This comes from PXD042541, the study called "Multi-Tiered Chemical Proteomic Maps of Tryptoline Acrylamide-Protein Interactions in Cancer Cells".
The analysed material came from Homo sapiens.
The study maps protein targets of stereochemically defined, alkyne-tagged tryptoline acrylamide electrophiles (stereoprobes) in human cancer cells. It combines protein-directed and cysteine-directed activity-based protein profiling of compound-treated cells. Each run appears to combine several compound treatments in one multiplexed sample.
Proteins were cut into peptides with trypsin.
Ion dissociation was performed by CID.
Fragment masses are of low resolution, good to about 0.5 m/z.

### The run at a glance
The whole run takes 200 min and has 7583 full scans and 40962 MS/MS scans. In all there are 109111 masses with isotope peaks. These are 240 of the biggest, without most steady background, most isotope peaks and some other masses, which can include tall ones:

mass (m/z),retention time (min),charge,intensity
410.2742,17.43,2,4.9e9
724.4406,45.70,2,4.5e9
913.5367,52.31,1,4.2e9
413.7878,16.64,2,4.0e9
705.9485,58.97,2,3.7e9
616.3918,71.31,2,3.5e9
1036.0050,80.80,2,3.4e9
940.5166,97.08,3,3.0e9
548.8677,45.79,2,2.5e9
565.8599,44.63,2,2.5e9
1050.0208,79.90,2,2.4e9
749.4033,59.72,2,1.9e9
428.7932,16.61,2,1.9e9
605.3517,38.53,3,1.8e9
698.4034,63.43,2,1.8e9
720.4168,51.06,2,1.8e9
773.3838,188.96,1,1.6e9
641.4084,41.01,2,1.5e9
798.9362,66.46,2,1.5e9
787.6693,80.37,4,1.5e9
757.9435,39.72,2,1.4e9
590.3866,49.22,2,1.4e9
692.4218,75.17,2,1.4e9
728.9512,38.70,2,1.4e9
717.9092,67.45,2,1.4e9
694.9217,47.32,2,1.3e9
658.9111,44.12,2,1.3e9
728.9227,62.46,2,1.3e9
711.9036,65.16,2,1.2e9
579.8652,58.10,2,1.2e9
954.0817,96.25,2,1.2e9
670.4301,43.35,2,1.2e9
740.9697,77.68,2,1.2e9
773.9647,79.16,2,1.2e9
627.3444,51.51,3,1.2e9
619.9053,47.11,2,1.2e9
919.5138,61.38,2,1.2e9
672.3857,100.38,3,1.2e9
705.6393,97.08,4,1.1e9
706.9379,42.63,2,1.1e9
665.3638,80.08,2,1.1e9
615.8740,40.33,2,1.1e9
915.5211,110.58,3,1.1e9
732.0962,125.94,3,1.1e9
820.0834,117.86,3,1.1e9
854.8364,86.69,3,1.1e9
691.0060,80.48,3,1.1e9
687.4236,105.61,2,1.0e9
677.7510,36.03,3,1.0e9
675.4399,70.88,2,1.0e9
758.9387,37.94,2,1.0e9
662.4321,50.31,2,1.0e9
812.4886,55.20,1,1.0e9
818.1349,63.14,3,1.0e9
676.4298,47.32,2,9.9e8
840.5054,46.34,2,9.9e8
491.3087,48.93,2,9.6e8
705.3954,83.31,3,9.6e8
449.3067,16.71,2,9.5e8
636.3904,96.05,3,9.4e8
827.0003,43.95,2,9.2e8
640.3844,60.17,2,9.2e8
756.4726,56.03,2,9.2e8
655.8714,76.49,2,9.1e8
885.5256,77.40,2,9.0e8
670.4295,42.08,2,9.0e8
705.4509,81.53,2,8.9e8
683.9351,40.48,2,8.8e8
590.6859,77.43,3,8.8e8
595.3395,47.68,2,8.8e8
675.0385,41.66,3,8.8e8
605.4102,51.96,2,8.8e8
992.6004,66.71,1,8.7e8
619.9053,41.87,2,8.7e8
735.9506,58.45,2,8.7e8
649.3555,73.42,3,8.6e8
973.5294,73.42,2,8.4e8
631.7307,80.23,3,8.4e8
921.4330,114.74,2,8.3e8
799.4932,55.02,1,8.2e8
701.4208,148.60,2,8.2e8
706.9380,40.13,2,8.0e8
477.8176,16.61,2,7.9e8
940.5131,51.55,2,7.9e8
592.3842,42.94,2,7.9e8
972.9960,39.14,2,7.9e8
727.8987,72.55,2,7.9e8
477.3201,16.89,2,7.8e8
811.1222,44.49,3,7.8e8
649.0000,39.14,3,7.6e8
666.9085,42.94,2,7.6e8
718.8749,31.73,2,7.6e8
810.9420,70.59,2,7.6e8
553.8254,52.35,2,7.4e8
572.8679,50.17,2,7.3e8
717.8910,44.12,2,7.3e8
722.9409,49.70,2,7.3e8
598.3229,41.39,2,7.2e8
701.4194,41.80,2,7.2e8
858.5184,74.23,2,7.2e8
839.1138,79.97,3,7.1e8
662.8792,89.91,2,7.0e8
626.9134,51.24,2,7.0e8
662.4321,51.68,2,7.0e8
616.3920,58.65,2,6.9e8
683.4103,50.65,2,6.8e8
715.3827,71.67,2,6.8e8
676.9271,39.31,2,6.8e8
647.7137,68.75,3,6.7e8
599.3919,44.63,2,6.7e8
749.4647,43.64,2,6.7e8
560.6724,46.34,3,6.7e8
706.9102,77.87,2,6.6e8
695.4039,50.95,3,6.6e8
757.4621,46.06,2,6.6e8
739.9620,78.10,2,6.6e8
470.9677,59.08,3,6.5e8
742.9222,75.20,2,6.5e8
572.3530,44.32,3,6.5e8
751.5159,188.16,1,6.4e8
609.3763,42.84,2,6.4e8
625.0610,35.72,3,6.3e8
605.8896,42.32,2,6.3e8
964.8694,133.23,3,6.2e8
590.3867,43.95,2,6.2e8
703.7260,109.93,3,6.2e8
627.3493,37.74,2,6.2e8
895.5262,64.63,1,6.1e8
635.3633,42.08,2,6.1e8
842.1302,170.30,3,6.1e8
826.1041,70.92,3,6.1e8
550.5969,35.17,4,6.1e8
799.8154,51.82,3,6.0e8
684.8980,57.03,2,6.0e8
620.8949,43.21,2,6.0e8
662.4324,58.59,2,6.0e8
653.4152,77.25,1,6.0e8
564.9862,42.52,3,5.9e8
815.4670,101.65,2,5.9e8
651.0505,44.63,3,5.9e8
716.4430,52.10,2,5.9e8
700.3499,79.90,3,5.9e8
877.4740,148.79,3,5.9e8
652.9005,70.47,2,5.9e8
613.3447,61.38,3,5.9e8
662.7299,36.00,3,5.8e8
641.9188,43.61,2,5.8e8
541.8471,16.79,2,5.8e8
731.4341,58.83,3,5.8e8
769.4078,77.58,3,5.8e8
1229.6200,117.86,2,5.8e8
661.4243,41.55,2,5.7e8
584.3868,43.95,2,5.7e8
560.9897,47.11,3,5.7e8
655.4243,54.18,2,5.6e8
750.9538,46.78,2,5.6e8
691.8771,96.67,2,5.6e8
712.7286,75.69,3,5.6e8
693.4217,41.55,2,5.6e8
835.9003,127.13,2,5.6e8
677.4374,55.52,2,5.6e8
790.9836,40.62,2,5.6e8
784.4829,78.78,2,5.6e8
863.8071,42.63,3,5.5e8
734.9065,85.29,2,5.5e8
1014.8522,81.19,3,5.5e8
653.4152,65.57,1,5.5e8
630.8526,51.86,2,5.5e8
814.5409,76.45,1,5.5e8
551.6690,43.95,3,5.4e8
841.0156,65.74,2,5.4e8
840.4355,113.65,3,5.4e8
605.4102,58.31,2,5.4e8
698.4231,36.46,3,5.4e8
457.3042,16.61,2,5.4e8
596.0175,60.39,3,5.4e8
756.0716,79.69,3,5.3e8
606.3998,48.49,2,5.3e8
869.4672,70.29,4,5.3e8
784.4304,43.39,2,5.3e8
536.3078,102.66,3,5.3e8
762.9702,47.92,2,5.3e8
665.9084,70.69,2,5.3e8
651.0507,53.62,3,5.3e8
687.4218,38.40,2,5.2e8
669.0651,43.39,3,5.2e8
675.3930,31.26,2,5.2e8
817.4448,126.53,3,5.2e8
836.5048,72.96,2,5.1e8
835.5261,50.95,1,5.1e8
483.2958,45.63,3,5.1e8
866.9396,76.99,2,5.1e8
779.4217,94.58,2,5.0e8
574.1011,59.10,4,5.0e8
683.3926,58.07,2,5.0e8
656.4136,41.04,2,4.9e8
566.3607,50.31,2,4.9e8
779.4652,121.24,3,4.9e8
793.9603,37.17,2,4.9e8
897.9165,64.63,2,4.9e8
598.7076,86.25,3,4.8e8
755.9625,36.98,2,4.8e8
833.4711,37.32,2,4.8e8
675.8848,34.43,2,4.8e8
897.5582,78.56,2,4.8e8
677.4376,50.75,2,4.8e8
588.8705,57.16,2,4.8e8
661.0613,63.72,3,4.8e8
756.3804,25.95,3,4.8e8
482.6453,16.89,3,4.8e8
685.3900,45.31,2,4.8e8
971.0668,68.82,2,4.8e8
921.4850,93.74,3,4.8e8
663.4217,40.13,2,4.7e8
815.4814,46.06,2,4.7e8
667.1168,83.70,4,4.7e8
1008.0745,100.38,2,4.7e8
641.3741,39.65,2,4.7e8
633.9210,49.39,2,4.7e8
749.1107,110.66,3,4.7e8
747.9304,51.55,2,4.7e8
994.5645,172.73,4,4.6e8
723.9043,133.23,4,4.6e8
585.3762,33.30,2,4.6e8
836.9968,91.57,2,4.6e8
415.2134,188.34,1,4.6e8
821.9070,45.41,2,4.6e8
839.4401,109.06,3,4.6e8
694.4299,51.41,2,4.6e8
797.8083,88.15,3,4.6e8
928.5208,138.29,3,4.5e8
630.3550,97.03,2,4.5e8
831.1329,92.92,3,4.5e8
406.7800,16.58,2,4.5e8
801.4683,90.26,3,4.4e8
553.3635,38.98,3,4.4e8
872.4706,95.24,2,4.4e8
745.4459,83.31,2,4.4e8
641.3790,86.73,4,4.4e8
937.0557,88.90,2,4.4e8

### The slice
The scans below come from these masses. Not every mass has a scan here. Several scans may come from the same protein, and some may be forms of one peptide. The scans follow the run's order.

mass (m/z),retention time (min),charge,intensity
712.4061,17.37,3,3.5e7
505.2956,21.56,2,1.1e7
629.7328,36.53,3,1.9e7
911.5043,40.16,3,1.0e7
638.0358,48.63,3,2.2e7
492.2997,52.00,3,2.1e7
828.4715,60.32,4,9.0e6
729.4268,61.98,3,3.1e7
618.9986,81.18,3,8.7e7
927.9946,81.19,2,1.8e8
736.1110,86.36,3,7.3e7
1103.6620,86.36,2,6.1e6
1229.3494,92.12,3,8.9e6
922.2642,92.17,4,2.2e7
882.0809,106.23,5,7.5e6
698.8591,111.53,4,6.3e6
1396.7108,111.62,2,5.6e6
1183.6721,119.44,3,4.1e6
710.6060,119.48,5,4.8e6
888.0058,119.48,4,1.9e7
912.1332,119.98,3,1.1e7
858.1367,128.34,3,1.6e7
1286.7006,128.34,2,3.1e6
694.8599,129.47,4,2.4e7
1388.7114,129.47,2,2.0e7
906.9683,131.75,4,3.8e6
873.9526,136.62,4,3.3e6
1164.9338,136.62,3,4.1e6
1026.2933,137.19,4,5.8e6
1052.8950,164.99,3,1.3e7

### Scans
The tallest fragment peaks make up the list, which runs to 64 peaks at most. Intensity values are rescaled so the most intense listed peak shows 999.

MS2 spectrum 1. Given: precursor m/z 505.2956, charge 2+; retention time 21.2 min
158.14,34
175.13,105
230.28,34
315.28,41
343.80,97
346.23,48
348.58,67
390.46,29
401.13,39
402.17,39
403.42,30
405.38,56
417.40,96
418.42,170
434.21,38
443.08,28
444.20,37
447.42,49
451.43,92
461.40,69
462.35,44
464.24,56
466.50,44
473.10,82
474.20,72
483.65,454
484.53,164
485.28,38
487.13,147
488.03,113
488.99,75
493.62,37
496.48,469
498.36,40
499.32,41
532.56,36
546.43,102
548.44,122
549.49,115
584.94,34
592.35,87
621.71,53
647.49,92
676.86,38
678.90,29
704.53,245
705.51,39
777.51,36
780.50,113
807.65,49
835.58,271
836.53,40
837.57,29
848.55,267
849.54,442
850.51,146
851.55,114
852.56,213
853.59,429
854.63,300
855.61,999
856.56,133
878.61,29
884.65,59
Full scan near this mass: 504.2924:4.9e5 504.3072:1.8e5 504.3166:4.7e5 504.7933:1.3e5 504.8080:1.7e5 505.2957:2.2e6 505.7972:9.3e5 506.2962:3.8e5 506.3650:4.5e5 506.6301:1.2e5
Peptide: unknown

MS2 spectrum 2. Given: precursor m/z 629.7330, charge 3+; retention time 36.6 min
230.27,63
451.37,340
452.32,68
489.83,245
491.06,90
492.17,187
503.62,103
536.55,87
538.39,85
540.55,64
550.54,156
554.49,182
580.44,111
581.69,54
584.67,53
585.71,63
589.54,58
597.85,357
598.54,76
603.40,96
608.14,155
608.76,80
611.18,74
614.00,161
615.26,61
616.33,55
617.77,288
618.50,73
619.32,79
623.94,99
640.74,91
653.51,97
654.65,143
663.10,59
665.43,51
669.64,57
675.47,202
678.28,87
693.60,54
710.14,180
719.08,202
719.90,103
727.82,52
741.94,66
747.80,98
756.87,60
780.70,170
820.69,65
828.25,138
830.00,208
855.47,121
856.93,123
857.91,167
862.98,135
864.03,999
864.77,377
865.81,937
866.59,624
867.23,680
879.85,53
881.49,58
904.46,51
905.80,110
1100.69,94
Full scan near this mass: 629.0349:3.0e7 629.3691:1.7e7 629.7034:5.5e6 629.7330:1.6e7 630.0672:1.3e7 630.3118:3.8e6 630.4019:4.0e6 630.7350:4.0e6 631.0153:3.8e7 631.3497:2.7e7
Peptide: [TMTpro]-K[TMTpro]IQESIEK[TMTpro] - 98%
From: Apolipoprotein L3 (APOL3, O95236)
Explained peaks: [(451.37, "y1"), (452.32, "y1 isotope"), (489.83, "b3++"), (554.49, "b4++"), (580.44, "y2"), (597.85, "b5++"), (623.94, "parent-H2O+++"), (654.65, "b6++"), (675.47, "y3-H2O"), (693.60, "y3"), (710.14, "b7-H2O++"), (719.08, "b7++")]

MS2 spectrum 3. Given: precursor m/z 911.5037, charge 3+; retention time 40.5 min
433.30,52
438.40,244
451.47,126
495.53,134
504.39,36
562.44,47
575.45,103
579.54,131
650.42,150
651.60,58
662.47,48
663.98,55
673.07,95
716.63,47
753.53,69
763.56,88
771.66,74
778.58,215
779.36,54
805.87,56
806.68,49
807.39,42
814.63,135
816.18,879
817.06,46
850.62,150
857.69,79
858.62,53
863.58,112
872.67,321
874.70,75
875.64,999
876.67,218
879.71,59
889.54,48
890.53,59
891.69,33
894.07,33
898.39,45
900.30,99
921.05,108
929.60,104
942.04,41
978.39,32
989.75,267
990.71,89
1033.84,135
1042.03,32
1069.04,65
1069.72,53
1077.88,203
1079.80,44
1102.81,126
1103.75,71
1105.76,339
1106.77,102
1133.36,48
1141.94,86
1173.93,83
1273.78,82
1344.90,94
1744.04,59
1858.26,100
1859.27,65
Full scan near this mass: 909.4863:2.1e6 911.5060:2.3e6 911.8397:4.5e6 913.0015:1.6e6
Peptide: [TMTpro]-QAASTSGPTPAASQALNPQAQK[TMTpro] - 99%
From: CREB-binding protein (CREBBP, Q92793)
Explained peaks: [(438.40, "y5++"), (451.47, "y1"), (495.53, "y6++"), (504.39, "b2"), (562.44, "y2-NH3"), (575.45, "b3"), (579.54, "y2"), (650.42, "y3"), (662.47, "b4"), (663.98, "b12-H2O++"), (673.07, "b12++"), (716.63, "b13++"), (763.56, "b5"), (771.66, "b14-H2O++"), (778.58, "y4"), (814.63, "y13++"), (816.18, "b15++"), (850.62, "b6"), (857.69, "y5-H2O"), (863.58, "b16-H2O++"), (872.67, "b16++"), (875.64, "y5"), (876.67, "y5 isotope"), (879.71, "a7"), (889.54, "b7-H2O"), (890.53, "b7-NH3"), (891.69, "b7-NH3 isotope"), (929.60, "b17++"), (942.04, "y16++"), (978.39, "b18++"), (989.75, "y6"), (990.71, "y6 isotope"), (1077.88, "b20++"), (1079.80, "y19++"), (1102.81, "y7"), (1103.75, "y7 isotope"), (1105.76, "b9"), (1106.77, "b9 isotope"), (1141.94, "b21++ or y21-H2O++"), (1173.93, "y8"), (1273.78, "b11"), (1344.90, "b12"), (1744.04, "b16")]

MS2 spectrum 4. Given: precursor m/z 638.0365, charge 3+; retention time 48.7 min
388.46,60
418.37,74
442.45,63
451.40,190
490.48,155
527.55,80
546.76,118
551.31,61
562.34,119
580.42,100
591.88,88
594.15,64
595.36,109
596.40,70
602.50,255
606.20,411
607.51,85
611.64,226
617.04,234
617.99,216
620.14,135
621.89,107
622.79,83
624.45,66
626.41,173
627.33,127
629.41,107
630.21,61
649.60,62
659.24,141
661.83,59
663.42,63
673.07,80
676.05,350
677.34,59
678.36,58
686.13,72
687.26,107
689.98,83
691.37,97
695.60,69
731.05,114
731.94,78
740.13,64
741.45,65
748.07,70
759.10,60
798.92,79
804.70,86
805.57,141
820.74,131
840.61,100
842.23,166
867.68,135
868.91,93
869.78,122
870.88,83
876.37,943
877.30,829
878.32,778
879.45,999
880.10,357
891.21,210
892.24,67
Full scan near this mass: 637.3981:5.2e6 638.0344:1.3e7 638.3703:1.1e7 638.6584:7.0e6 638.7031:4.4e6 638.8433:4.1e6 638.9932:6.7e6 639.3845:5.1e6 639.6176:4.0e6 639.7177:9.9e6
Peptide: [TMTpro]-IK[TMTpro]ELEEMQQR - 90%
From: Differentially expressed in FDCP 6 homolog (DEF6, Q9H4E7)
Explained peaks: [(418.37, "b1"), (490.48, "b3++"), (562.34, "y4"), (611.64, "b5++"), (676.05, "b6++"), (691.37, "y5"), (741.45, "b7++"), (748.07, "y9++"), (805.57, "b8++"), (869.78, "b9++")]

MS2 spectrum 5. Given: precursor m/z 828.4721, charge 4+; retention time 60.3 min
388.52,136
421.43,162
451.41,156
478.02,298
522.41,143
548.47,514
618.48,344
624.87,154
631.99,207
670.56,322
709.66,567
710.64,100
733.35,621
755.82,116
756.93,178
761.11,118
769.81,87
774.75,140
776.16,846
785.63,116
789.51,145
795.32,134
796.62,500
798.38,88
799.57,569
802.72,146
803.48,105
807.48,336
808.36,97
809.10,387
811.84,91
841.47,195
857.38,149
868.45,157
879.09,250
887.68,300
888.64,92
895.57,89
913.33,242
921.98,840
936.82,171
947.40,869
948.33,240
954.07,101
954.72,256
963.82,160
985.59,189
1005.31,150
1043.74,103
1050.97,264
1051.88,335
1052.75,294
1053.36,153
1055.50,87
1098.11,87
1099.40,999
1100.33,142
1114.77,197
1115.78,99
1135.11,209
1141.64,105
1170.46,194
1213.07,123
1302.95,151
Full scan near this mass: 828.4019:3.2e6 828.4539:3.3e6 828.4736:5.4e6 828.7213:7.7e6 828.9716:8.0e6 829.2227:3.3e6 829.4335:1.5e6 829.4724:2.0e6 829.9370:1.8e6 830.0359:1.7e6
Peptide: [TMTpro]-AAGNPGSLAAPIDHK[TMTpro]PC[Carbamidomethyl]SAPLEPK[TMTpro] - 99%
From: Mediator of DNA damage checkpoint protein 1 (MDC1, Q14676)
Explained peaks: [(451.41, "y1"), (548.47, "y2"), (618.48, "b4"), (670.56, "b15+++"), (733.35, "y14+++"), (809.10, "b19+++"), (887.68, "y5"), (888.64, "y5 isotope"), (921.98, "b22+++"), (936.82, "y11++ or y21+++"), (1005.31, "b15++"), (1043.74, "b9"), (1050.97, "y13++"), (1099.40, "y14++"), (1114.77, "b10"), (1115.78, "b10 isotope"), (1135.11, "y15++"), (1170.46, "y16++"), (1213.07, "b19++"), (1302.95, "y9")]

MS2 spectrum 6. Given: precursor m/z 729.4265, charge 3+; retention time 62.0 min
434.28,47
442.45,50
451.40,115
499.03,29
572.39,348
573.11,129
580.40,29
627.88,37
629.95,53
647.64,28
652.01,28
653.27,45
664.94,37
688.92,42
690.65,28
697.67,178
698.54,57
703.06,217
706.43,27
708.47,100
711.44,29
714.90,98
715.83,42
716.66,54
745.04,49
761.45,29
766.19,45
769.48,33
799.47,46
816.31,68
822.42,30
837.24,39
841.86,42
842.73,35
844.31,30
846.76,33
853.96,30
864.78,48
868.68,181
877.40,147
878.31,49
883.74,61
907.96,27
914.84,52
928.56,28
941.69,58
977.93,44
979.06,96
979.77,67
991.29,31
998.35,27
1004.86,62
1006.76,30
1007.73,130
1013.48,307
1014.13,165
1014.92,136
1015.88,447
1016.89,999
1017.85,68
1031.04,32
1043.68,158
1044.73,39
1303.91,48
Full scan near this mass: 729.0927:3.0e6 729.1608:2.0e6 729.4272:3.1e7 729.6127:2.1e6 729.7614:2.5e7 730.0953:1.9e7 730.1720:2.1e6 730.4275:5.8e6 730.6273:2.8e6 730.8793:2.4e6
Peptide: [TMTpro]-ETYTEDFIK[TMTpro]K[TMTpro] - 99%
From: Small ribosomal subunit protein uS9m (MRPS9, P82933)
Explained peaks: [(434.28, "b1"), (451.40, "y1"), (572.39, "y4++"), (745.04, "y7++"), (799.47, "b4"), (868.68, "b9++"), (877.40, "y9++"), (883.74, "y2"), (928.56, "b5"), (1043.68, "b6"), (1044.73, "b6 isotope"), (1303.91, "b8")]

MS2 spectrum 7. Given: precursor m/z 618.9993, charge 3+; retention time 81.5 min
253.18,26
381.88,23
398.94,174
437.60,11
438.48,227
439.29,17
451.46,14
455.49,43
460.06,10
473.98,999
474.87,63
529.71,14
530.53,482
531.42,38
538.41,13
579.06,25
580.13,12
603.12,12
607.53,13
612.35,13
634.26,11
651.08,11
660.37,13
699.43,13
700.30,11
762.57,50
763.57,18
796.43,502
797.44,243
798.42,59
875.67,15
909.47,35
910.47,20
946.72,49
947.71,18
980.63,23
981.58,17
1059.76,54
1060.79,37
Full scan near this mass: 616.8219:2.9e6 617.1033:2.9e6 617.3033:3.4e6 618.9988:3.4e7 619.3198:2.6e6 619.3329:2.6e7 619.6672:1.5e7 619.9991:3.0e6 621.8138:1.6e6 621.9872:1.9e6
Peptide: [TMTpro]-TDIQIALPSGC[Carbamidomethyl]YGR - 99%
From: Deoxyuridine 5'-triphosphate nucleotidohydrolase, mitochondrial (DUT, P33316)
Explained peaks: [(381.88, "b4++"), (398.94, "y7++"), (438.48, "b5++"), (455.49, "y8++"), (473.98, "b6++"), (530.53, "b7++"), (579.06, "b8++"), (762.57, "b4"), (763.57, "b4 isotope"), (796.43, "y7"), (797.44, "y7 isotope"), (875.67, "b5"), (909.47, "y8"), (910.47, "y8 isotope"), (946.72, "b6"), (947.71, "b6 isotope"), (980.63, "y9"), (981.58, "y9 isotope"), (1059.76, "b7"), (1060.79, "b7 isotope")]

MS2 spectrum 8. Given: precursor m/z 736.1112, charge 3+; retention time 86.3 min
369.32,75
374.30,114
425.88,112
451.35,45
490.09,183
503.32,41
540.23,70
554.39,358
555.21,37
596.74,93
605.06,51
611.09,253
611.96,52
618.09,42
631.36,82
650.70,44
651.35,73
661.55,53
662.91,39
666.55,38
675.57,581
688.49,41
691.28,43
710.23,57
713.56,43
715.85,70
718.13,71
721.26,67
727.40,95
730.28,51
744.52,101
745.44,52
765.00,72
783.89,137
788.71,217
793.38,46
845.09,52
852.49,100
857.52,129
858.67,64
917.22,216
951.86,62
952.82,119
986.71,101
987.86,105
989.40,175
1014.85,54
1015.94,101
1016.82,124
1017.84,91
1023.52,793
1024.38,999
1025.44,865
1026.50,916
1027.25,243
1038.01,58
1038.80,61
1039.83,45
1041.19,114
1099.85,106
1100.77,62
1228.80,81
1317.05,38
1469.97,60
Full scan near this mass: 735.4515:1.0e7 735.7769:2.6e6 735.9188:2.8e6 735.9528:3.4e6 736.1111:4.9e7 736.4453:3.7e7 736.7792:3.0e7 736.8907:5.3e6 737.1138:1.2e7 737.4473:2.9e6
Peptide: [TMTpro]-K[TMTpro]LQELELLQEAQR - 99%
From: Differentially expressed in FDCP 6 homolog (DEF6, Q9H4E7)
Explained peaks: [(369.32, "b1++"), (374.30, "y3"), (425.88, "b2++"), (490.09, "b3++"), (503.32, "y4"), (554.39, "b4++"), (611.09, "b5++"), (631.36, "y5"), (666.55, "b6-H2O++"), (675.57, "b6++"), (730.28, "parent-H2O+++"), (744.52, "y6"), (745.44, "y6 isotope"), (788.71, "b8++"), (852.49, "b9++"), (857.52, "y7"), (858.67, "y7 isotope"), (917.22, "b10++"), (952.82, "b11++"), (986.71, "y8"), (1016.82, "b12++"), (1099.85, "y9"), (1100.77, "y9 isotope"), (1228.80, "y10"), (1469.97, "y12")]

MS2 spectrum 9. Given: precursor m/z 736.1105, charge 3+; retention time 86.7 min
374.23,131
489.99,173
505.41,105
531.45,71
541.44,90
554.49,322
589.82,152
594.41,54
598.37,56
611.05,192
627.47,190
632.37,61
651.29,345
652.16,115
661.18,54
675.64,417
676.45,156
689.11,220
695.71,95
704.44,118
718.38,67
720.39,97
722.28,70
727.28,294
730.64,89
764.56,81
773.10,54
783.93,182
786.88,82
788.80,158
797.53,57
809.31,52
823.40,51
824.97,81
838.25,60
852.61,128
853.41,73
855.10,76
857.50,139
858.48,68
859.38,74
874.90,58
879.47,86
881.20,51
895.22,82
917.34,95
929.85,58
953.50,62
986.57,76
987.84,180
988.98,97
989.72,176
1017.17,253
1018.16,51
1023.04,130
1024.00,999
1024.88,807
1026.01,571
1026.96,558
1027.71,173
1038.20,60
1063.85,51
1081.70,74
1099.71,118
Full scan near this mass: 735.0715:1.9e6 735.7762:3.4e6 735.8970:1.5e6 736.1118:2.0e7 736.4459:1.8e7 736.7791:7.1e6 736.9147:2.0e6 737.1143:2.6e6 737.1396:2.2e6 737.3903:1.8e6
The same precursor as scan 8 and at about the same time. Shared peaks include that scan's b6++, b8++, b9++, b10++, y3, y7, y8 and y9.
Peptide: [TMTpro]-K[TMTpro]LQELELLQEAQR - 99%
From: Differentially expressed in FDCP 6 homolog (DEF6, Q9H4E7)
Explained peaks: [(374.23, "y3"), (489.99, "b3++"), (554.49, "b4++"), (611.05, "b5++"), (675.64, "b6++"), (788.80, "b8++"), (852.61, "b9++"), (857.50, "y7"), (858.48, "y7 isotope"), (917.34, "b10++"), (986.57, "y8"), (1099.71, "y9")]

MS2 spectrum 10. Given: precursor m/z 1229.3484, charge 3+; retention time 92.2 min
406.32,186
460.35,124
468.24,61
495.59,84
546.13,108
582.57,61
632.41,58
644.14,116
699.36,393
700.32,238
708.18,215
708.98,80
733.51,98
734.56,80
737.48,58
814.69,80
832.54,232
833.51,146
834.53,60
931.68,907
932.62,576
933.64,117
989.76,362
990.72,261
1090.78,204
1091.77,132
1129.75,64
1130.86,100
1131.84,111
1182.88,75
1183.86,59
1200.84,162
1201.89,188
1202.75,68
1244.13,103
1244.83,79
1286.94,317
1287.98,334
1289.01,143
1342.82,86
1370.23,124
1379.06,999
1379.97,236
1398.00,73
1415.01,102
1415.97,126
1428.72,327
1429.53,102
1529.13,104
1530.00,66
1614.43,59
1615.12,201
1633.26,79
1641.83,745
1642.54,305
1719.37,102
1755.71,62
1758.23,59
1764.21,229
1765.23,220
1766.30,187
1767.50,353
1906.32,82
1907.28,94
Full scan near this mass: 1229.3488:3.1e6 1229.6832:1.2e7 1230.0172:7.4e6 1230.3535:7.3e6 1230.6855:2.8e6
Peptide: [TMTpro]-TPETVVPTAPELQISTSTDQPVTPK[TMTpro]PTSR - 99%
From: Mediator of DNA damage checkpoint protein 1 (MDC1, Q14676)
Explained peaks: [(406.32, "b1"), (460.35, "y4"), (495.59, "y6++"), (546.13, "y7++"), (632.41, "b3"), (644.14, "y9++"), (708.18, "y10++"), (733.51, "b4"), (832.54, "b5"), (833.51, "b5 isotope"), (931.68, "b6"), (932.62, "b6 isotope"), (989.76, "y6"), (990.72, "y6 isotope"), (1090.78, "y7"), (1091.77, "y7 isotope"), (1129.75, "b8"), (1130.86, "y18++"), (1182.88, "b9-H2O"), (1183.86, "b9-H2O isotope"), (1200.84, "b9"), (1244.13, "y20++"), (1286.94, "y9"), (1415.01, "y10"), (1530.00, "y11")]

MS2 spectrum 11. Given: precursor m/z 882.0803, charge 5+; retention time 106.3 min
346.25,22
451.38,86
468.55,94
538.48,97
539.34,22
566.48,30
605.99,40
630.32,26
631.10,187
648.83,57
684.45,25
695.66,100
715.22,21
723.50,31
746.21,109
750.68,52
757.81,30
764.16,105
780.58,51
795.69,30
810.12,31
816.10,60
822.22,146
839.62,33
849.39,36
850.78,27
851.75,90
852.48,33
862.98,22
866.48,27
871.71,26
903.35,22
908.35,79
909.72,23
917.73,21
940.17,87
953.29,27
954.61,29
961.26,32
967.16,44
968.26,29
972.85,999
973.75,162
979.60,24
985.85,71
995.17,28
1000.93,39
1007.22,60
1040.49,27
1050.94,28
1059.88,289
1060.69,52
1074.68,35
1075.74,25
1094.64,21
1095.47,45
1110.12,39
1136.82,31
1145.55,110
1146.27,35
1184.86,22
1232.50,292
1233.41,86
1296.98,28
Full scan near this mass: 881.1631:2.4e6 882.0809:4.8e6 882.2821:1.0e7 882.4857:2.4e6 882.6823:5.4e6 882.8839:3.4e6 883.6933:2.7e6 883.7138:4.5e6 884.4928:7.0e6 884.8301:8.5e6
Peptide: [TMTpro]-TPK[TMTpro]PVEPAASDLEPFTPTDQSVTPEAIAQGGQSK[TMTpro] - 99%
From: Mediator of DNA damage checkpoint protein 1 (MDC1, Q14676)
Explained peaks: [(451.38, "y1"), (468.55, "b3++"), (538.48, "y2"), (539.34, "y2 isotope"), (631.10, "b6++"), (695.66, "y11++"), (723.50, "y4"), (746.21, "y12++"), (780.58, "y5"), (851.75, "b11++"), (917.73, "b3-H2O"), (972.85, "b13++"), (979.60, "y7"), (1059.88, "y18++"), (1074.68, "y8-H2O"), (1110.12, "y19++"), (1145.55, "b16++ or y9-H2O"), (1232.50, "y21++"), (1296.98, "y22++")]

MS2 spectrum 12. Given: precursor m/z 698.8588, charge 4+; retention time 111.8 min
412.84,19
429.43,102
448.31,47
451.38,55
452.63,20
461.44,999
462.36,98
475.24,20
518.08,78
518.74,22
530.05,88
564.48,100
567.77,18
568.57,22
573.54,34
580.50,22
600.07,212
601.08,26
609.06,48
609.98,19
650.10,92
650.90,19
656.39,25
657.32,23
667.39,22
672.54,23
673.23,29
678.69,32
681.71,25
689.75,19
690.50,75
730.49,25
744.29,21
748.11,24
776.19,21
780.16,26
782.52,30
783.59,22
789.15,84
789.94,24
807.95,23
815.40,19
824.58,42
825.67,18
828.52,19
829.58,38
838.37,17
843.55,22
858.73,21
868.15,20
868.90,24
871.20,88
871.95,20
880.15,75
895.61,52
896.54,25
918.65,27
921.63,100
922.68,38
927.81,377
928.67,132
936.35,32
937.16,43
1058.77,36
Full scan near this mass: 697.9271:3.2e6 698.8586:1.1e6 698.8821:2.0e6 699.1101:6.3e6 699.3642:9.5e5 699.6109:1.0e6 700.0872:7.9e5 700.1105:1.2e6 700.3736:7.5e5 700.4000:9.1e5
Peptide: [TMTpro]-AAGYDLYSAYDYTIPPM[Oxidation]EK[TMTpro] - 99%
From: Deoxyuridine 5'-triphosphate nucleotidohydrolase, mitochondrial (DUT, P33316)
Explained peaks: [(429.43, "b2-H2O"), (451.38, "y1"), (461.44, "y5++"), (530.05, "b7++"), (580.50, "y2"), (600.07, "b9-H2O++"), (650.10, "y8++"), (667.39, "b4"), (782.52, "b5"), (789.15, "y10++"), (868.15, "y12++"), (871.20, "b13-H2O++"), (895.61, "b6"), (896.54, "b6 isotope"), (921.63, "y5"), (922.68, "y5 isotope"), (927.81, "b14-H2O++"), (1058.77, "b7")]

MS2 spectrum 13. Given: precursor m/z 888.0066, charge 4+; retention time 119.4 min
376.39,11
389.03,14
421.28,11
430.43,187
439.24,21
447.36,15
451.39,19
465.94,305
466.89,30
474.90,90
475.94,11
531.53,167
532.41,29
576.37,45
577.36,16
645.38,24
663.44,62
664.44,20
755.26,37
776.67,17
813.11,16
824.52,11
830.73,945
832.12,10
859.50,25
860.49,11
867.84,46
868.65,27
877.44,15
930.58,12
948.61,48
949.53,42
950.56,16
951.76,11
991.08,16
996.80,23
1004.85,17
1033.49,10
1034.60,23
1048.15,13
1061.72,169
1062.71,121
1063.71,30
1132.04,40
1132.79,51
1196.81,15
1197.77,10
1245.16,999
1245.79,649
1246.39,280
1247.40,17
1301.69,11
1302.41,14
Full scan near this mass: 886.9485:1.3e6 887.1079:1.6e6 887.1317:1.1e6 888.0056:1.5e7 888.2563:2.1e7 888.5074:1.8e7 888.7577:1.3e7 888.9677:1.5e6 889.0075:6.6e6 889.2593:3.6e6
Peptide: [TMTpro]-AAESLTAIPEPASPQLLETPIHASQIQK[TMTpro] - 90%
From: Mediator of DNA damage checkpoint protein 1 (MDC1, Q14676)
Explained peaks: [(430.43, "b6-H2O++ or b2-NH3"), (474.90, "b7++"), (531.53, "b8++"), (576.37, "b3"), (577.36, "b3 isotope"), (645.38, "b4-H2O"), (663.44, "b4"), (664.44, "b4 isotope"), (859.50, "b6-H2O"), (860.49, "b6-H2O isotope"), (948.61, "b7"), (1061.72, "b8"), (1062.71, "b8 isotope"), (1132.04, "y18++"), (1245.16, "y20++")]

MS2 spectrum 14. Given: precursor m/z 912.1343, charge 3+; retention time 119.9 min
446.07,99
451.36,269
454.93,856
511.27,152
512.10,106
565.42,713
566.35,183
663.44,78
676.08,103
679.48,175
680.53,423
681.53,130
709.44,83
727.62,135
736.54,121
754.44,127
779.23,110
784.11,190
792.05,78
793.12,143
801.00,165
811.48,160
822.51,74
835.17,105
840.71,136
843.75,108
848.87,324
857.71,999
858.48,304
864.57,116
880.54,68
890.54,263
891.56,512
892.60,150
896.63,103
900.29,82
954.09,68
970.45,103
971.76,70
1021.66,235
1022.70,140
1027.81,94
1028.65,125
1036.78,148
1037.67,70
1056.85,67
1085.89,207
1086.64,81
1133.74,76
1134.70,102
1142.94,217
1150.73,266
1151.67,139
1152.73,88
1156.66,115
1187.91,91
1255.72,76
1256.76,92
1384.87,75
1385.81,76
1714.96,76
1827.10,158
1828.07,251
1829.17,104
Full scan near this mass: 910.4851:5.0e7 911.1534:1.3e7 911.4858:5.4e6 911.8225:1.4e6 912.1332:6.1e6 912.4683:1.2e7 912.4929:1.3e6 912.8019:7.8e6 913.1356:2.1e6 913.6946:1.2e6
Peptide: IREYFGGFGEVESIELPMDNK[TMTpro] - 99%
From: Heterogeneous nuclear ribonucleoprotein D0 (HNRNPD, Q14103)
Explained peaks: [(451.36, "y1"), (454.93, "y5++"), (511.27, "y6++"), (565.42, "y2"), (566.35, "y2 isotope"), (663.44, "y3-NH3"), (676.08, "y9++"), (680.53, "y3"), (681.53, "y3 isotope"), (709.44, "b5"), (727.62, "b13-H2O++"), (736.54, "b13++"), (784.11, "b14-H2O++"), (793.12, "b14++"), (811.48, "y4"), (848.87, "b15-H2O++ or b15-NH3++"), (857.71, "b15++"), (890.54, "y5-H2O"), (891.56, "y5-NH3"), (892.60, "y5-NH3 isotope"), (970.45, "b8"), (1021.66, "y6"), (1022.70, "y6 isotope"), (1085.89, "b19++"), (1142.94, "b20++"), (1150.73, "y7"), (1151.67, "y7 isotope"), (1156.66, "b10"), (1255.72, "b11"), (1384.87, "b12"), (1385.81, "b12 isotope"), (1827.10, "b16")]

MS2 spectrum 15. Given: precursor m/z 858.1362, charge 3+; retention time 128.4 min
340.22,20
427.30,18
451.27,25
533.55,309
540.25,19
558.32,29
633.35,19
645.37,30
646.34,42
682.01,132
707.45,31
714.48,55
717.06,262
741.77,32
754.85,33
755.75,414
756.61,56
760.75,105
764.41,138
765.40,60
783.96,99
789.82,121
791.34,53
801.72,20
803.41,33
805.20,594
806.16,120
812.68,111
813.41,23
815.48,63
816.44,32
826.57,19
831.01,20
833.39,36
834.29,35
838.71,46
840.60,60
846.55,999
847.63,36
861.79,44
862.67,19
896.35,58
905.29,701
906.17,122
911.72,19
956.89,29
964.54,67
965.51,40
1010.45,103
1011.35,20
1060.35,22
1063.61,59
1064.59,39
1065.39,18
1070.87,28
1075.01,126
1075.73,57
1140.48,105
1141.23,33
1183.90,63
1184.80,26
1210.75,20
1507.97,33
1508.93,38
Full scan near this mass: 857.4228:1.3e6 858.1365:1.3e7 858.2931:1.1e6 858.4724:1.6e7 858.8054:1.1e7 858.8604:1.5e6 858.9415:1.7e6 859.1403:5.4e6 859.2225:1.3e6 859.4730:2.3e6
Peptide: [TMTpro]-QEAK[TMTpro]PEAFVLSPLEMSST - 99%
From: Mediator of DNA damage checkpoint protein 1 (MDC1, Q14676)
Explained peaks: [(533.55, "b4++"), (633.35, "b3"), (682.01, "b7++"), (755.75, "b8++"), (764.41, "y7"), (765.40, "y7 isotope"), (805.20, "b9++"), (833.39, "y8-H2O"), (861.79, "b10++"), (905.29, "b11++"), (964.54, "y9"), (965.51, "y9 isotope"), (1010.45, "b13++"), (1063.61, "y10"), (1064.59, "y10 isotope"), (1070.87, "y17++"), (1075.01, "b14++"), (1140.48, "b15++"), (1183.90, "b16++"), (1210.75, "y11"), (1507.97, "y14"), (1508.93, "y14 isotope")]

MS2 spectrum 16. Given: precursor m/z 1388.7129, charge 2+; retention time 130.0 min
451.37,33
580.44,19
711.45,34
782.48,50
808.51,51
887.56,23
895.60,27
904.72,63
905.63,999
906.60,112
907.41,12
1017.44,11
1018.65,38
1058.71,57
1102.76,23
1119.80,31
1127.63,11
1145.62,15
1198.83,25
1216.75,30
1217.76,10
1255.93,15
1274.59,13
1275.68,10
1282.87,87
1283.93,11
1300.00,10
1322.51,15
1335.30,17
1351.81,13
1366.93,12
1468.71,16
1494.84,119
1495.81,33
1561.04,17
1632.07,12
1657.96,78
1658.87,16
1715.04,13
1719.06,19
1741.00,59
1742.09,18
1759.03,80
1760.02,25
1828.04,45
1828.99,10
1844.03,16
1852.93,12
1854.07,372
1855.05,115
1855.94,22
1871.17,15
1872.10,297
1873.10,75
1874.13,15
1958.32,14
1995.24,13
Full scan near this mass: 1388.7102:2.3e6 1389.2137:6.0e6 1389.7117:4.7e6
Compared with scan 12, the neutral mass is about 15.99 Da lighter. The peaks in common include scan 12's b5, b6, b7, y1 and y2. Moved by the same mass: scan 12's y5 to 905.63.
Peptide: [TMTpro]-AAGYDLYSAYDYTIPPMEK[TMTpro] - 99%
From: Deoxyuridine 5'-triphosphate nucleotidohydrolase, mitochondrial (DUT, P33316)
Explained peaks: [(451.37, "y1"), (580.44, "y2"), (711.45, "y3"), (782.48, "b5"), (808.51, "y4"), (887.56, "y5-H2O"), (895.60, "b6"), (905.63, "y5"), (906.60, "y5 isotope"), (1018.65, "y6"), (1058.71, "b7"), (1102.76, "y7-NH3"), (1119.80, "y7"), (1198.83, "b9-H2O"), (1216.75, "b9"), (1217.76, "b9 isotope"), (1282.87, "y8"), (1283.93, "y8 isotope"), (1494.84, "b11"), (1495.81, "b11 isotope"), (1657.96, "b12"), (1658.87, "b12 isotope"), (1741.00, "b13-H2O"), (1742.09, "b13-H2O isotope"), (1759.03, "b13"), (1760.02, "b13 isotope"), (1854.07, "b14-H2O"), (1855.05, "b14-H2O isotope"), (1872.10, "b14"), (1873.10, "b14 isotope")]

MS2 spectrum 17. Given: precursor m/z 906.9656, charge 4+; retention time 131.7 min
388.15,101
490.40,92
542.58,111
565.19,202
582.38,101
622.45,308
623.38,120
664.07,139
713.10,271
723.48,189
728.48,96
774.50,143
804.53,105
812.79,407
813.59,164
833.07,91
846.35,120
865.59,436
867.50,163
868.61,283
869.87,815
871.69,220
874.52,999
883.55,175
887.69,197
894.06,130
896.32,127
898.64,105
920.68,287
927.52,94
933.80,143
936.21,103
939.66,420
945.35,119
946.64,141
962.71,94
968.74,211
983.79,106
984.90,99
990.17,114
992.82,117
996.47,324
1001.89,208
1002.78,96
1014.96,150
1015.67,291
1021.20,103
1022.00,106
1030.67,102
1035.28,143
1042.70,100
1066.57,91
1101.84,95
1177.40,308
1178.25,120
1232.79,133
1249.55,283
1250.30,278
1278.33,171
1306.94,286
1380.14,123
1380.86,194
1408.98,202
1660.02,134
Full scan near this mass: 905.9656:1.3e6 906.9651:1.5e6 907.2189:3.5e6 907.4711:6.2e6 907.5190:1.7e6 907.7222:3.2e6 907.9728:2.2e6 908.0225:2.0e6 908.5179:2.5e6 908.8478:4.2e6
Peptide: [TMTpro]-IFYPEIEEVQALDDTERGSGGFGSTGK[TMTpro]N - 90%
From: Deoxyuridine 5'-triphosphate nucleotidohydrolase, mitochondrial (DUT, P33316)
Explained peaks: [(565.19, "y2 or b2"), (622.45, "y3"), (623.38, "y3 isotope"), (723.48, "y4"), (728.48, "b3"), (867.50, "y6"), (887.69, "y15++"), (945.35, "y16++"), (996.47, "y7-H2O"), (1001.89, "y17++"), (1177.40, "b17++"), (1249.55, "b19++"), (1380.14, "b22++")]

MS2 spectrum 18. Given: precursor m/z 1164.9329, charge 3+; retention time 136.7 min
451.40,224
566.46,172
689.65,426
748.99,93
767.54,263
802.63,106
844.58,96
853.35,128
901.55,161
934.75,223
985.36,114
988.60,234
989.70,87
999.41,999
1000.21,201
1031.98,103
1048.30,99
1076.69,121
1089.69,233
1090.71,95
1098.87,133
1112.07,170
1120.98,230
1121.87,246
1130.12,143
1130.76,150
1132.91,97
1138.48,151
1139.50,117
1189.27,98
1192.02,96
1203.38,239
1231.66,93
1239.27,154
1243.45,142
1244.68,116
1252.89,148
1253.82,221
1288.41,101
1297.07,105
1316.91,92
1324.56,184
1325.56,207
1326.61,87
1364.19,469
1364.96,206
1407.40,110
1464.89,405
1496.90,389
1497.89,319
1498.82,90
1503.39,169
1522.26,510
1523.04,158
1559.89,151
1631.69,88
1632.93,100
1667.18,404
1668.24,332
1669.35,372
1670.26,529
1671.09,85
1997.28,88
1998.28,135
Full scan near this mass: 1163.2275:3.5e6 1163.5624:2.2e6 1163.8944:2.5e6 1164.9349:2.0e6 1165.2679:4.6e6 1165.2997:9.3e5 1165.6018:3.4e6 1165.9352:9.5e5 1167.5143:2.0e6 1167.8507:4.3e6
Peptide: [TMTpro]-AIYDIERPDLITYEPFYTSGYDDK[TMTpro] - 99%
From: Actin-binding LIM protein 1 (ABLIM1, O14639)
Explained peaks: [(451.40, "y1"), (566.46, "y2"), (689.65, "b9++"), (748.99, "y10++"), (767.54, "b4"), (802.63, "b11++"), (844.58, "y4"), (853.35, "b12++"), (901.55, "y5"), (934.75, "b13++"), (988.60, "y6"), (989.70, "y6 isotope"), (999.41, "b14++"), (1089.69, "y7"), (1090.71, "y7 isotope"), (1297.07, "b19++"), (1325.56, "b20++"), (1496.90, "y10"), (1497.89, "y10 isotope"), (1997.28, "b14")]

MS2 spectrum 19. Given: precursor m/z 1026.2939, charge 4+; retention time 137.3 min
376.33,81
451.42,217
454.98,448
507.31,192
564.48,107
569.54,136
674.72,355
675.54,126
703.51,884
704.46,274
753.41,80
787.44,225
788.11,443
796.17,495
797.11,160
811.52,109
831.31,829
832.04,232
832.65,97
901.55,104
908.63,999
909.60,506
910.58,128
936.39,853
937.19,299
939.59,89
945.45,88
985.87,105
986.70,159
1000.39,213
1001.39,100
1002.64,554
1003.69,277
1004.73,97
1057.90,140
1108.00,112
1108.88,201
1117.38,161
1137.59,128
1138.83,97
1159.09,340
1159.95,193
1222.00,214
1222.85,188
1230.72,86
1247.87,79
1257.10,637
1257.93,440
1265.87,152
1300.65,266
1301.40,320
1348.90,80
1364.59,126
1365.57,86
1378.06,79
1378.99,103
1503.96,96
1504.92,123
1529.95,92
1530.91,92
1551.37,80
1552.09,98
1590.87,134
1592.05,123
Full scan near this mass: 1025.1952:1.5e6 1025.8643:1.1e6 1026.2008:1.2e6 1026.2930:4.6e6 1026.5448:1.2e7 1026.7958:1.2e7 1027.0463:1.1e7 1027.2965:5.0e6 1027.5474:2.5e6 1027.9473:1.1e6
Peptide: [TMTpro]-AMPVPTTPEFQSPVTTDQPISPEPITQPSC[Carbamidomethyl]IK[TMTpro] - 99%
From: Mediator of DNA damage checkpoint protein 1 (MDC1, Q14676)
Explained peaks: [(376.33, "b1"), (451.42, "y1"), (454.98, "y5++"), (507.31, "b2"), (564.48, "y2"), (569.54, "y7++"), (674.72, "y9++"), (703.51, "b4"), (704.46, "b4 isotope"), (796.17, "b12++"), (811.52, "y4"), (831.31, "y12++"), (901.55, "b6"), (908.63, "y5"), (909.60, "y5 isotope"), (936.39, "y14++"), (1000.39, "y15++"), (1002.64, "b7"), (1003.69, "b7 isotope"), (1057.90, "y16++"), (1137.59, "y7"), (1159.09, "y18++"), (1222.00, "b20++"), (1247.87, "y20-H2O++"), (1257.10, "y20++"), (1300.65, "y21++"), (1364.59, "y22++"), (1378.06, "b23++"), (1503.96, "b11"), (1590.87, "b12"), (1592.05, "b12 isotope")]

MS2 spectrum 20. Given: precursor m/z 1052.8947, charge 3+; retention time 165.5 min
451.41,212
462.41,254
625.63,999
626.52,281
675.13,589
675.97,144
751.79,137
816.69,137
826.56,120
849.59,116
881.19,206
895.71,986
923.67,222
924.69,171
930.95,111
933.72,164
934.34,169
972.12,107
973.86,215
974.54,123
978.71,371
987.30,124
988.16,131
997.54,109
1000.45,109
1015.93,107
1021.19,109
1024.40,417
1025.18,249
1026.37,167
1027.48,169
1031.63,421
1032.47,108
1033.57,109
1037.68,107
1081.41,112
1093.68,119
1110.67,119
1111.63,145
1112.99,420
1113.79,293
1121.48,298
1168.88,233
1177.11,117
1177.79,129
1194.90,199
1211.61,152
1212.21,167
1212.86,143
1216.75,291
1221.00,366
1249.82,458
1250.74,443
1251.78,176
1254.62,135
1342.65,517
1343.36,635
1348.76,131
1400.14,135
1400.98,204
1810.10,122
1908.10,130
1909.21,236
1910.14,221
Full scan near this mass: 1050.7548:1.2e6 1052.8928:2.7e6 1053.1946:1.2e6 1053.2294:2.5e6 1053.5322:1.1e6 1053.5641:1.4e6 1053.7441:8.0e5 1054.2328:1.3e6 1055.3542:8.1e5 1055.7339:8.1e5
Peptide: NIQVDEANLLTWQGLIVPDNPPYDK[TMTpro] - 90%
From: Ubiquitin-conjugating enzyme E2 L3 (UBE2L3, P68036)
Explained peaks: [(451.41, "y1"), (462.41, "y5++"), (625.63, "y8++"), (675.13, "y9++"), (816.69, "y12++"), (826.56, "y4"), (923.67, "y5"), (973.86, "y14++"), (997.54, "b9"), (1024.40, "y15++"), (1037.68, "y6"), (1093.68, "b10-NH3"), (1110.67, "b10"), (1211.61, "b11"), (1221.00, "y19-H2O++"), (1249.82, "y8"), (1250.74, "y8 isotope"), (1348.76, "y9"), (1908.10, "b17")]

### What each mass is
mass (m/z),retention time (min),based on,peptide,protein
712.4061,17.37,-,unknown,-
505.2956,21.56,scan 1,unknown,-
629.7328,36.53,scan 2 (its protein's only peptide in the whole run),[TMTpro]-K[TMTpro]IQESIEK[TMTpro],APOL3 (rests on one peptide)
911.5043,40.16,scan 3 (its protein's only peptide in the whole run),[TMTpro]-QAASTSGPTPAASQALNPQAQK[TMTpro],CREBBP (rests on one peptide)
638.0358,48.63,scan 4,[TMTpro]-IK[TMTpro]ELEEMQQR,DEF6
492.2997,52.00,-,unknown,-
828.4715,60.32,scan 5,[TMTpro]-AAGNPGSLAAPIDHK[TMTpro]PC[Carbamidomethyl]SAPLEPK[TMTpro],MDC1
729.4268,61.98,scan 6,[TMTpro]-ETYTEDFIK[TMTpro]K[TMTpro],MRPS9
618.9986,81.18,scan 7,[TMTpro]-TDIQIALPSGC[Carbamidomethyl]YGR,DUT
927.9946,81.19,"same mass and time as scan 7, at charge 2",[TMTpro]-TDIQIALPSGC[Carbamidomethyl]YGR,DUT
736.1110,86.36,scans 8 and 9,[TMTpro]-K[TMTpro]LQELELLQEAQR,DEF6
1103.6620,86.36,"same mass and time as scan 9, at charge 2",[TMTpro]-K[TMTpro]LQELELLQEAQR,DEF6
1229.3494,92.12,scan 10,[TMTpro]-TPETVVPTAPELQISTSTDQPVTPK[TMTpro]PTSR,MDC1
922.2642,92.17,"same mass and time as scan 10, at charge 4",[TMTpro]-TPETVVPTAPELQISTSTDQPVTPK[TMTpro]PTSR,MDC1
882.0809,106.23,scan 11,[TMTpro]-TPK[TMTpro]PVEPAASDLEPFTPTDQSVTPEAIAQGGQSK[TMTpro],MDC1
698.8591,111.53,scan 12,[TMTpro]-AAGYDLYSAYDYTIPPM[Oxidation]EK[TMTpro],DUT
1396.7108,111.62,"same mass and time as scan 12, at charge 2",[TMTpro]-AAGYDLYSAYDYTIPPM[Oxidation]EK[TMTpro],DUT
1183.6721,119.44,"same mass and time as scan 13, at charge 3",[TMTpro]-AAESLTAIPEPASPQLLETPIHASQIQK[TMTpro],MDC1
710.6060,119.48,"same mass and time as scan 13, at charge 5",[TMTpro]-AAESLTAIPEPASPQLLETPIHASQIQK[TMTpro],MDC1
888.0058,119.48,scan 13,[TMTpro]-AAESLTAIPEPASPQLLETPIHASQIQK[TMTpro],MDC1
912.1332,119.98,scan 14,IREYFGGFGEVESIELPMDNK[TMTpro],HNRNPD
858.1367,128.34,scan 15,[TMTpro]-QEAK[TMTpro]PEAFVLSPLEMSST,MDC1
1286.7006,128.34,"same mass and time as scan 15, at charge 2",[TMTpro]-QEAK[TMTpro]PEAFVLSPLEMSST,MDC1
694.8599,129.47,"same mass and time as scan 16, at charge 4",[TMTpro]-AAGYDLYSAYDYTIPPMEK[TMTpro],DUT
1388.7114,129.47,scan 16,[TMTpro]-AAGYDLYSAYDYTIPPMEK[TMTpro],DUT
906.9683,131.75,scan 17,[TMTpro]-IFYPEIEEVQALDDTERGSGGFGSTGK[TMTpro]N,DUT
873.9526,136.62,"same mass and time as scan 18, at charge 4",[TMTpro]-AIYDIERPDLITYEPFYTSGYDDK[TMTpro],ABLIM1
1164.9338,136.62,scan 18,[TMTpro]-AIYDIERPDLITYEPFYTSGYDDK[TMTpro],ABLIM1
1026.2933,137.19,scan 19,[TMTpro]-AMPVPTTPEFQSPVTTDQPISPEPITQPSC[Carbamidomethyl]IK[TMTpro],MDC1
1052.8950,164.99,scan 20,NIQVDEANLLTWQGLIVPDNPPYDK[TMTpro],UBE2L3

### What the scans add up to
- Scans 4, 8 and 9: 2 peptides of Differentially expressed in FDCP 6 homolog (DEF6, Q9H4E7). These scans cover residues 360-372 and 428-437 of its 631 residues.
- Scans 5, 10, 11, 13, 15 and 19: 6 peptides of Mediator of DNA damage checkpoint protein 1 (MDC1, Q14676). These scans cover residues 1321-1349, 1649-1682, 1691-1722, 1726-1749, 1763-1790 and 2072-2089 of its 2089 residues.
- Scans 7, 12, 16 and 17: 3 peptides of Deoxyuridine 5'-triphosphate nucleotidohydrolase, mitochondrial (DUT, P33316). These scans cover residues 133-151, 156-169 and 225-252 of its 252 residues.